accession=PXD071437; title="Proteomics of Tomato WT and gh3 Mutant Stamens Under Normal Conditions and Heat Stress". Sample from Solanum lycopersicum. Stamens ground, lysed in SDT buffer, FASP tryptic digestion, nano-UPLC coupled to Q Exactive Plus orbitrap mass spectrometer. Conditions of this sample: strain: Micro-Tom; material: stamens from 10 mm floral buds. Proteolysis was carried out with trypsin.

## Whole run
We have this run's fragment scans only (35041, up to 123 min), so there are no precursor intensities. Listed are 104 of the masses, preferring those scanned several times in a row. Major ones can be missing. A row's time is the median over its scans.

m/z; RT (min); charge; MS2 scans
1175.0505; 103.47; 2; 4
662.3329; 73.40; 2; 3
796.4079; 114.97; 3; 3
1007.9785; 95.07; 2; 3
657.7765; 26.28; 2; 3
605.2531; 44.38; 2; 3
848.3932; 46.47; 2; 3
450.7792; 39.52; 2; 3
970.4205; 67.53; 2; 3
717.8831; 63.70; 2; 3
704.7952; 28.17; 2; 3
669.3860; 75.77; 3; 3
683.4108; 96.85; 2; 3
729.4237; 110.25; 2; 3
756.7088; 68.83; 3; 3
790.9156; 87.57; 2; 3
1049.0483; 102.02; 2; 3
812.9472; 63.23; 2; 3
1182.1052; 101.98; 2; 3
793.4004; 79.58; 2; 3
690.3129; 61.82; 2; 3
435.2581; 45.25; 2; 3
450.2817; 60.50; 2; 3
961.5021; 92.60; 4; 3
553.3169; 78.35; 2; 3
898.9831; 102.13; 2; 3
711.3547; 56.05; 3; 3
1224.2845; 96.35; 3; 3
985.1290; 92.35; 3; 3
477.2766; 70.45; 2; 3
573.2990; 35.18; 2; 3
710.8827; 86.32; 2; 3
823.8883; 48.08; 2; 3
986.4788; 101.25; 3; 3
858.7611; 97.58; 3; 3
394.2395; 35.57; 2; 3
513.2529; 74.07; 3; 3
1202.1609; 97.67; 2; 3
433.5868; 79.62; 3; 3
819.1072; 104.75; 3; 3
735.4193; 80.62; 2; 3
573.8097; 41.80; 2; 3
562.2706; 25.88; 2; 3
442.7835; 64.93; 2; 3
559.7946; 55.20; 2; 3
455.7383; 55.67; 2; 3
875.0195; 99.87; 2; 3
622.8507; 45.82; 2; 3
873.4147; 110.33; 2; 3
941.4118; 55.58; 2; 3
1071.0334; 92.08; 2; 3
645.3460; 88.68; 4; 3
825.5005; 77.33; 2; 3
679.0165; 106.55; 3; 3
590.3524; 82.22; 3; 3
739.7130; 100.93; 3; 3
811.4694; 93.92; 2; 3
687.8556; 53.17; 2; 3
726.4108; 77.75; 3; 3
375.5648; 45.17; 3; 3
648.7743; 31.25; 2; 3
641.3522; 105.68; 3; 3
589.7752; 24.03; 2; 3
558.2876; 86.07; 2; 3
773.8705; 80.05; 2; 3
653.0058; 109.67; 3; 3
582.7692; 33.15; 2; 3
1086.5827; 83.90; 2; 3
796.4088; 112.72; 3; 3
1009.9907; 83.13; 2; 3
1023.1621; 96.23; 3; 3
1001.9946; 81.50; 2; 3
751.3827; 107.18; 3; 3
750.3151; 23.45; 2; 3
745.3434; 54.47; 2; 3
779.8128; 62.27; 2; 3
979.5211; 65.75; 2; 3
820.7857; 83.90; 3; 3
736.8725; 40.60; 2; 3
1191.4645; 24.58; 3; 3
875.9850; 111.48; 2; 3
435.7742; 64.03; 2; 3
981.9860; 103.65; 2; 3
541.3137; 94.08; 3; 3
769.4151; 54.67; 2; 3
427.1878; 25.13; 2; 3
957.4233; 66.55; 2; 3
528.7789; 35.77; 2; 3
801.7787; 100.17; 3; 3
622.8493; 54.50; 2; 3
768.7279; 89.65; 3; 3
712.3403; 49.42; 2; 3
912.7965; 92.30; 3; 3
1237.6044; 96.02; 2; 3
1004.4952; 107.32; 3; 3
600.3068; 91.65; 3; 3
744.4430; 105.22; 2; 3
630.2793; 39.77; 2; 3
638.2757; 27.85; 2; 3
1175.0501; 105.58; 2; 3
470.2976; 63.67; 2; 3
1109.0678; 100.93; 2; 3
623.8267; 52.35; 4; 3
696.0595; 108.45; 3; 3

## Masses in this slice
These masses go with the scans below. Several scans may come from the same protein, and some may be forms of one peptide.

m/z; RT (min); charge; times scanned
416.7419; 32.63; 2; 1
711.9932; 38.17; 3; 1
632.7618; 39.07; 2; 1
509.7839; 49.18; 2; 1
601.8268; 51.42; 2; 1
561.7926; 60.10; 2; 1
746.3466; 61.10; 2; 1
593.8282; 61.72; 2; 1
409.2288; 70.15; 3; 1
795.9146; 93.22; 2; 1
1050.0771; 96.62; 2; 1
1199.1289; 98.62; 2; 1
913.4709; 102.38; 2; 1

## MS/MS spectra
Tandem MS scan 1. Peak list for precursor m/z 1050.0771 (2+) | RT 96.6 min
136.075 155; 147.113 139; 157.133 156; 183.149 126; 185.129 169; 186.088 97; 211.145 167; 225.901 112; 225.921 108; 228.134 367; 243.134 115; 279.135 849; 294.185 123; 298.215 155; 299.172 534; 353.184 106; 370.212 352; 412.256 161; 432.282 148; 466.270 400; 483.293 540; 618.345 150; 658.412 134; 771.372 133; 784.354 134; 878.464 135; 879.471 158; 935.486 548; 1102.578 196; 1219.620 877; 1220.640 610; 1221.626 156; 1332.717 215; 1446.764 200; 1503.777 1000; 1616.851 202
Peak annotations: 1503.78 is y15 | 1219.62 is y12 | 935.49 is y9 | 483.29 is b5 | 299.17 is internal LNA | 466.27 is b5-NH3 | 228.13 is internal LN | 1332.72 is y13 | 1616.85 is y16 | 1446.76 is y14 | 185.13 is b2 | 412.26 is b4 | 157.13 is a2 | 136.08 is Imm-Y | 298.22 is b3 | 618.35 is y6 | 432.28 is y4 | 147.11 is y1 | 878.46 is y8 | 186.09 is internal NA
Best candidate: ALLNAIGNLGLNGPYADALTK (secure)

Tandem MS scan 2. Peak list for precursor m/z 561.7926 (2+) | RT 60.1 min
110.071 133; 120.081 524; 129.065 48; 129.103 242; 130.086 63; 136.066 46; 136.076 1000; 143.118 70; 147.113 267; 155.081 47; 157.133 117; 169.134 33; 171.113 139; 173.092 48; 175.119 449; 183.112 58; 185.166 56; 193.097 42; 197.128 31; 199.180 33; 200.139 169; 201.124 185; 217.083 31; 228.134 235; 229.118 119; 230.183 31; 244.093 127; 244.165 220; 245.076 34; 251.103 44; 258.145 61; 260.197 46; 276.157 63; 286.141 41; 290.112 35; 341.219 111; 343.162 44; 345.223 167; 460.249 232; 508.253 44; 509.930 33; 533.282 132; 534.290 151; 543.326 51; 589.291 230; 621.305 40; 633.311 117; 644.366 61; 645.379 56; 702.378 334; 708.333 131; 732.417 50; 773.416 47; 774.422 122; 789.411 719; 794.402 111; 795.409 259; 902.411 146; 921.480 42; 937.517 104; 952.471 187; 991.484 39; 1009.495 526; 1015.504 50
Peak annotations: 136.08 is Imm-Y | 789.41 is y7 | 1009.50 is y9 | 175.12 is y1 | 702.38 is y6 | 460.25 is y4 | 589.29 is y5 | 952.47 is y8 | 201.12 is internal SL | 345.22 is y3 | 534.29 is b5 | 171.11 is b2 | 143.12 is a2 | 183.11 is internal SL-H2O | 251.10 is internal YS | 286.14 is y5-H2O²⁺ | 991.48 is y9-H2O | 245.08 is internal ED | 217.08 is internal ED-CO
Best candidate: LGYSLEDVAR (secure)

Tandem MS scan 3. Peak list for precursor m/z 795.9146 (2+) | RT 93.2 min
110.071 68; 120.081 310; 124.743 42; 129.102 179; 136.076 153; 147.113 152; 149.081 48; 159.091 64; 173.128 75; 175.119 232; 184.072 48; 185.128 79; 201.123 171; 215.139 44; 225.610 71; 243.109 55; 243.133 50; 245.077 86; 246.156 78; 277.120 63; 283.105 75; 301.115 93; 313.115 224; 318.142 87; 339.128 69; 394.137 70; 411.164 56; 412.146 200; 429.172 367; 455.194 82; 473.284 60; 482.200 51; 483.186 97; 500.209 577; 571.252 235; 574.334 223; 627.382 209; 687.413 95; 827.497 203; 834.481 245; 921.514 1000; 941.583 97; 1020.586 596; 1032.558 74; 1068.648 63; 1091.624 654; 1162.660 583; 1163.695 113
Peak annotations: 921.51 is y8 | 1091.62 is y10 | 1020.59 is y9 | 1162.66 is y11 | 500.21 is b5 | 429.17 is b4 | 120.08 is Imm-F | 834.48 is y7 | 571.25 is b6 | 175.12 is y1 | 574.33 is y5 | 412.15 is b4-NH3 | 483.19 is b5-NH3 | 687.41 is y6 | 301.12 is b3 | 185.13 is internal IA | 246.16 is y2 | 283.11 is b3-H2O | 473.28 is y4 | 411.16 is b4-H2O | 243.11 is internal NQ | 482.20 is b5-H2O | 215.14 is internal LT
Best candidate: [Acetyl]-GSNQAAVSFLTNIAR (secure)

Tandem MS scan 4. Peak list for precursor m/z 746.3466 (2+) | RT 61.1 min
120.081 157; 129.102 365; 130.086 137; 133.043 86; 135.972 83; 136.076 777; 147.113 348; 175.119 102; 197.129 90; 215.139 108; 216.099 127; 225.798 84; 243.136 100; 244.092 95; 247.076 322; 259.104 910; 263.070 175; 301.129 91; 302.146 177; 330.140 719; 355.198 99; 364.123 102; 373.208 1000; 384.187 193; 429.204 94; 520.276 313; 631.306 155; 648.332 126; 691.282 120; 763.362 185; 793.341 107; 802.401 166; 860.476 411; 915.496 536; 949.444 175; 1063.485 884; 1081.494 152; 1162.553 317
Peak annotations: 373.21 is y3 | 259.10 is b3 | 1063.49 is y8 | 330.14 is b4 | 129.10 is y1-H2O | 147.11 is y1 | 1162.55 is y9 | 520.28 is y4 | 763.36 is y6 | 302.15 is a4 | 949.44 is y7 | 120.08 is Imm-F | 631.31 is y5-NH3 | 130.09 is y1-NH3 | 216.10 is internal DQ-CO | 648.33 is y5 | 355.20 is y3-H2O | 244.09 is internal DQ | 429.20 is b5 | 301.13 is internal NW
Best candidate: SGNAVNWDQFPEK (secure)

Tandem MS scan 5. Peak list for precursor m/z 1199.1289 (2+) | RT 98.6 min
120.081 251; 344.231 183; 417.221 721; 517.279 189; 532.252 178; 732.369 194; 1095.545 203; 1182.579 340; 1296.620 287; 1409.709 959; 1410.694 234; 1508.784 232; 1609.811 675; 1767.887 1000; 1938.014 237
Peak annotations: 1767.89 is y17 | 1409.71 is y13 | 417.22 is y4 | 1609.81 is y15 | 1182.58 is y11 | 1296.62 is y12 | 120.08 is Imm-F | 1938.01 is y19 | 1508.78 is y14 | 1095.55 is y10 | 732.37 is y7 | 517.28 is b6 | 532.25 is y5
Best candidate: AAFGLGISATVLNSSLYTVDGGQR (secure)

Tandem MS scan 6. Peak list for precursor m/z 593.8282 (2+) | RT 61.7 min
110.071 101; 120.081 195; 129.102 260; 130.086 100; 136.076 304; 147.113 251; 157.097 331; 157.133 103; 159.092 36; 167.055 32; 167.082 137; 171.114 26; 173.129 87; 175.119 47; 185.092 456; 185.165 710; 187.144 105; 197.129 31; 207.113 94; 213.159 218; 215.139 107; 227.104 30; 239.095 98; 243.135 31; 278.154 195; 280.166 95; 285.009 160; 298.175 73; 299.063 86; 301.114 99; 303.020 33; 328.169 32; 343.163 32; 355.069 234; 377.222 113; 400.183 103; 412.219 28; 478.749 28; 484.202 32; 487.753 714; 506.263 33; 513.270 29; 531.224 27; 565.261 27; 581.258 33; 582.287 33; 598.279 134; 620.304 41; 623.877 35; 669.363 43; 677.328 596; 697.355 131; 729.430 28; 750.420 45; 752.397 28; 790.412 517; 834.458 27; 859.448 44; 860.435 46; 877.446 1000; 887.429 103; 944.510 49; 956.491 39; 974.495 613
Peak annotations: 877.45 is y8 | 487.75 is y9²⁺ | 185.17 is a2 | 974.50 is y9 | 677.33 is y6 | 790.41 is y7 | 185.09 is internal PS | 157.10 is internal PS-CO | 129.10 is y1-H2O | 147.11 is y1 | 213.16 is b2 | 278.15 is y2 | 167.08 is internal PS-H2O | 598.28 is internal PSIGNE | 377.22 is y3 | 400.18 is internal GNEV | 130.09 is y1-NH3 | 301.11 is internal GNE | 280.17 is internal LPS-H2O | 298.18 is internal LPS | 620.30 is y5 | 956.49 is y9-H2O | 506.26 is y4 | 343.16 is internal NEV | 478.75 is y9-H2O²⁺ | 171.11 is internal IG
Best candidate: VLPSIGNEVMK (secure)

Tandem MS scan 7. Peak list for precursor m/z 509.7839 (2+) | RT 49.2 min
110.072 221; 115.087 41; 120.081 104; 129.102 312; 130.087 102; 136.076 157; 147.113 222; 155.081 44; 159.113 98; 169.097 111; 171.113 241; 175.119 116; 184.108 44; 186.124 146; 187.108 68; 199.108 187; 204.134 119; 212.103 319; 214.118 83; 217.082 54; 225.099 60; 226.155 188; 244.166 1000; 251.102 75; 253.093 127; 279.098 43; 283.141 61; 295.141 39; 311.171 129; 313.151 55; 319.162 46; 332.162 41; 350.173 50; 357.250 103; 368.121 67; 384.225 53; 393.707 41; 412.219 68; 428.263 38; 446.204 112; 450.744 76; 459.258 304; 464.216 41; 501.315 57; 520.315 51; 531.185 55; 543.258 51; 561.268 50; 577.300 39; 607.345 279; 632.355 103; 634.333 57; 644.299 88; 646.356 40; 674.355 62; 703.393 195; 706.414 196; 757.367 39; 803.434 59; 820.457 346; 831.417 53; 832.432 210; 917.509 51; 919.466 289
Peak annotations: 244.17 is y2 | 820.46 is y7 | 212.10 is internal PN | 129.10 is y1-H2O | 459.26 is y8²⁺ | 607.35 is y5 | 171.11 is a2 | 147.11 is y1 | 706.41 is y6 | 226.16 is y2-H2O | 199.11 is b2 | 136.08 is Imm-Y | 186.12 is internal NV-CO | 311.17 is internal PNV | 169.10 is internal VS-H2O | 357.25 is y3 | 130.09 is y1-NH3 | 159.11 is internal VS-CO | 644.30 is b6-H2O | 214.12 is internal NV | 450.74 is y8-NH3²⁺ | 251.10 is internal SY | 187.11 is internal VS | 412.22 is b4 | 674.36 is internal PNVSYL | 803.43 is y7-NH3 | 313.15 is b3 | 384.23 is a4 | 917.51 is y8 | 520.32 is y4 | 350.17 is internal VSY | 561.27 is internal PNVSY | 184.11 is internal PN-CO | 332.16 is internal VSY-H2O | 464.22 is internal NVSY | 295.14 is b3-H2O
Best candidate: TPNVSYLPK (secure)

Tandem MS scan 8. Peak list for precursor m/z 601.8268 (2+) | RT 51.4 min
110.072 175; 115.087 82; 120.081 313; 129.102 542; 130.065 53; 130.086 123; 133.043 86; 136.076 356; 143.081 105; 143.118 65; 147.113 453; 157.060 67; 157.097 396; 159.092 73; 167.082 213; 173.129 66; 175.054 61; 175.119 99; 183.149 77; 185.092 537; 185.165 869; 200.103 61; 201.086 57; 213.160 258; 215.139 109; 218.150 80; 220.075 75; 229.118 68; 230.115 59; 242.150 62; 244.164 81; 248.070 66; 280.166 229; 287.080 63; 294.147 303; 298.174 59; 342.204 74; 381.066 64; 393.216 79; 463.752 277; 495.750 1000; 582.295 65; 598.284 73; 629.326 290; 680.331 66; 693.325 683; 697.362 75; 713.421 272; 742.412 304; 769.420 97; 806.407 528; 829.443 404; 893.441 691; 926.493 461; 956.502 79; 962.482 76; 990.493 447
Against scan 6, the neutral mass is about 16.00 Da heavier. The peaks in common include that scan's b2 and y1. Shifted by that mass: that scan's y2 to 294.15, y3 to 393.22, y6 to 693.33, y7 to 806.41, y8 to 893.44.
Peak annotations: 495.75 is y9²⁺ | 185.17 is a2 | 893.44 is y8 | 693.33 is y6 | 129.10 is y1-H2O | 185.09 is internal PS | 806.41 is y7 | 926.49 is y9-CH4SO | 147.11 is y1 | 990.49 is y9 | 829.44 is y8-CH4SO | 157.10 is internal PS-CO | 742.41 is y7-CH4SO | 294.15 is y2 | 629.33 is y6-CH4SO | 463.75 is y9-CH4SO²⁺ | 213.16 is b2 | 280.17 is internal LPS-H2O | 167.08 is internal PS-H2O | 130.09 is y1-NH3 | 393.22 is y3 | 598.28 is internal PSIGNE | 229.12 is internal EV | 298.17 is internal LPS
Best candidate: VLPSIGNEVM[Oxidation]K (secure)

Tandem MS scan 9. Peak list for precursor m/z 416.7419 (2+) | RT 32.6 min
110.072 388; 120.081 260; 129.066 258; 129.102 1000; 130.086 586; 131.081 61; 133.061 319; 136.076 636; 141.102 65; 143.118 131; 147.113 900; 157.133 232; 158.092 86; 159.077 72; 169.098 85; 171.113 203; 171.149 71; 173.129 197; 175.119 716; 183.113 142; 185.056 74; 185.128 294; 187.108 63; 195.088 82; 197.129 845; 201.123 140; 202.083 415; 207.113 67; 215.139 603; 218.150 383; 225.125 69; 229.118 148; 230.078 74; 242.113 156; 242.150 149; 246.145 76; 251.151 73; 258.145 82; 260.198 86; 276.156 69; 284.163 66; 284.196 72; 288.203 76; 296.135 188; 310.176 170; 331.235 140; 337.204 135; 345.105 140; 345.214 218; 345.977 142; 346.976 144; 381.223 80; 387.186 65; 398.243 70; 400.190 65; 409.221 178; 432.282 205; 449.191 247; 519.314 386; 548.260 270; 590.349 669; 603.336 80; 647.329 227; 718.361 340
Peak annotations: 129.10 is y1-H2O | 147.11 is y1 | 590.35 is y6 | 215.14 is a2 | 130.09 is y1-NH3 | 519.31 is y5 | 218.15 is y2 | 432.28 is y4 | 201.12 is y2-NH3 | 331.24 is y3 | 225.13 is b2-H2O
Best candidate: EIASTLAK (secure)

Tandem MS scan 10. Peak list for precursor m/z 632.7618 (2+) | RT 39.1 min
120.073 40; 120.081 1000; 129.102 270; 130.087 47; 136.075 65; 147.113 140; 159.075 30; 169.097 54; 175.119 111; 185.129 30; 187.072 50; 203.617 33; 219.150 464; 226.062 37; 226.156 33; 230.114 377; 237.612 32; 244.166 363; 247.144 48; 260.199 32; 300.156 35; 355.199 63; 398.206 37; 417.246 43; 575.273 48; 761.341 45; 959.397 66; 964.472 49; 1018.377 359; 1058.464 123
Peak annotations: no assignments
Best candidate: none found

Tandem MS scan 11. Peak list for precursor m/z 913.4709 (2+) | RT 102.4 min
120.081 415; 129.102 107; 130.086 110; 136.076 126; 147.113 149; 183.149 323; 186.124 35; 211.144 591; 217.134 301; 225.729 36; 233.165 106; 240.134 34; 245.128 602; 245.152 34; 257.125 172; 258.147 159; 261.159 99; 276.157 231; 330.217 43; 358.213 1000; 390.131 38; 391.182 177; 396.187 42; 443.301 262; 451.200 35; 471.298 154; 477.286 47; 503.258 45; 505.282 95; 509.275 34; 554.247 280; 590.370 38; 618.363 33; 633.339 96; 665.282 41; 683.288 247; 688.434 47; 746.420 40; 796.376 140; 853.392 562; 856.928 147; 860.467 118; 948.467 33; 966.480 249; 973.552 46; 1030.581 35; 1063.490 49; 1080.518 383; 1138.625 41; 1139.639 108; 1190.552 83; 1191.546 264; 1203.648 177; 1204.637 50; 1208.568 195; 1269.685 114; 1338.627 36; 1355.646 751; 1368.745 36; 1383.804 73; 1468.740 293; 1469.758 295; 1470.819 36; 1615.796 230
Peak annotations: 358.21 is b3 | 1355.65 is y11 | 245.13 is internal PF | 211.14 is b2 | 853.39 is y7 | 120.08 is Imm-F | 1080.52 is y9 | 183.15 is a2 | 217.13 is internal PF-CO | 1468.74 is y12 | 554.25 is y4 | 1191.55 is y10-NH3 | 443.30 is a4 | 966.48 is y8 | 683.29 is y5 | 276.16 is y2 | 1615.80 is y13 | 1208.57 is y10 | 391.18 is y3 | 258.15 is y2-H2O | 471.30 is b4 | 147.11 is y1 | 856.93 is y14²⁺ | 796.38 is y6 | 136.08 is Imm-Y | 860.47 is b7 | 130.09 is y1-NH3 | 129.10 is y1-H2O | 233.17 is internal FI-CO | 261.16 is internal FI | 633.34 is internal PFIFQ | 505.28 is internal PFIF | 1063.49 is y9-NH3 | 973.55 is b8 | 503.26 is internal IFQN | 330.22 is a3 | 665.28 is y5-H2O | 746.42 is b6 | 590.37 is a5 | 1338.63 is y11-NH3 | 1030.58 is b9 | 618.36 is b5 | 948.47 is y8-H2O
Best candidate: LPFIFQNLGLEYDEK (secure)

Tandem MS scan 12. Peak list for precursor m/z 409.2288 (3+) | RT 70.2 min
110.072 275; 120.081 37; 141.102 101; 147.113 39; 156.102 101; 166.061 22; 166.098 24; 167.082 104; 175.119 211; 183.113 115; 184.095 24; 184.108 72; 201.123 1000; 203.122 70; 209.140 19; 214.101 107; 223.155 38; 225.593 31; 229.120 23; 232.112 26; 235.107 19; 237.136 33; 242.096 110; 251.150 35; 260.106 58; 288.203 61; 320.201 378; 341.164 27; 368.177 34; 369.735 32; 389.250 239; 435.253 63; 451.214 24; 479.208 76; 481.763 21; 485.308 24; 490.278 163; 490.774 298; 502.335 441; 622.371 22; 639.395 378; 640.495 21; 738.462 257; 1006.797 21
Peak annotations: 201.12 is a2 | 502.34 is y4 | 320.20 is y5²⁺ | 639.40 is y5 | 490.77 is y8-NH3²⁺ | 110.07 is Imm-H | 738.46 is y6 | 389.25 is y3 | 175.12 is y1 | 490.28 is y8-H2O²⁺ | 435.25 is y7²⁺ | 288.20 is y2 | 260.11 is internal QM | 223.16 is internal HL-CO | 251.15 is internal HL | 368.18 is internal MVH | 237.14 is internal VH | 369.74 is y6²⁺ | 232.11 is internal QM-CO | 485.31 is y4-NH3 | 229.12 is b2 | 622.37 is y5-NH3 | 209.14 is internal VH-CO
Best candidate: DLQMVHLTLR (secure)

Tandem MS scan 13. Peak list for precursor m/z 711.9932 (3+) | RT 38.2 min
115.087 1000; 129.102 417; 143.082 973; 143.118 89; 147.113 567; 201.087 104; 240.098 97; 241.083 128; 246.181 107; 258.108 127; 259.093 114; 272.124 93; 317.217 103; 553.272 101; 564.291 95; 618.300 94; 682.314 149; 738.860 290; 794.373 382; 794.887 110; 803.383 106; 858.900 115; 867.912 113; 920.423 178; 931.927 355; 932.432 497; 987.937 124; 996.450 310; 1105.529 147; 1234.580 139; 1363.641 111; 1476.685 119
Peak annotations: 115.09 is a2 | 143.08 is b2 | 147.11 is y1 | 932.43 is y16²⁺+i | 129.10 is y1-H2O | 794.37 is y14-NH3²⁺ | 931.93 is y16²⁺ | 996.45 is y17²⁺ | 738.86 is y13²⁺ | 920.42 is y8 | 682.31 is y12²⁺ | 1105.53 is y10 | 1234.58 is y11 | 241.08 is internal EE-H2O | 258.11 is internal EQ | 987.94 is y17-NH3²⁺ | 858.90 is y15-NH3²⁺ | 259.09 is internal EE | 246.18 is y2 | 201.09 is internal AE | 317.22 is y3 | 553.27 is y10²⁺ | 240.10 is internal EQ-H2O | 272.12 is b3
Best candidate: AAEEEQLEEGKDEETEAVK (secure)

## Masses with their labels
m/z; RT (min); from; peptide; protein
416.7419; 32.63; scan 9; EIASTLAK; a variant or close relative of Prohibitin (A0A3Q7JIS6)
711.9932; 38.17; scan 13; AAEEEQLEEGKDEETEAVK; Alpha-1,4 glucan phosphorylase (A0A3Q7GCI2)
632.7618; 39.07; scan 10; unknown; -
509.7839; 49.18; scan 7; TPNVSYLPK; Prohibitin (A0A3Q7JIS6)
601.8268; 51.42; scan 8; VLPSIGNEVM[Oxidation]K; Prohibitin (A0A3Q7JIS6)
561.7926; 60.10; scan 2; LGYSLEDVAR; Alpha-1,4 glucan phosphorylase (A0A3Q7GCI2)
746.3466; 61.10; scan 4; SGNAVNWDQFPEK; Alpha-1,4 glucan phosphorylase (A0A3Q7GCI2)
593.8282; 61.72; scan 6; VLPSIGNEVMK; Prohibitin (A0A3Q7JIS6)
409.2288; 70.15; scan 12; DLQMVHLTLR; Prohibitin (A0A3Q7JIS6)
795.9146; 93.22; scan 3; [Acetyl]-GSNQAAVSFLTNIAR; Prohibitin (A0A3Q7JIS6)
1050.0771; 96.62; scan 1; ALLNAIGNLGLNGPYADALTK; Alpha-1,4 glucan phosphorylase (A0A3Q7GCI2)
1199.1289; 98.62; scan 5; AAFGLGISATVLNSSLYTVDGGQR; Prohibitin (A0A3Q7JIS6)
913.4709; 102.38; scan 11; LPFIFQNLGLEYDEK; Prohibitin (A0A3Q7JIS6)

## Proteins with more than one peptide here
- Scans 1, 2, 4 and 13: 4 peptides of Alpha-1,4 glucan phosphorylase (LOC101248295, A0A3Q7GCI2). These scans cover residues 146-176, 369-381 and 511-529 of its 967 residues.
- Scans 3, 5, 6, 7, 8, 9, 11 and 12: 7 peptides of Prohibitin (LOC101261982, A0A3Q7JIS6) or of its close relatives.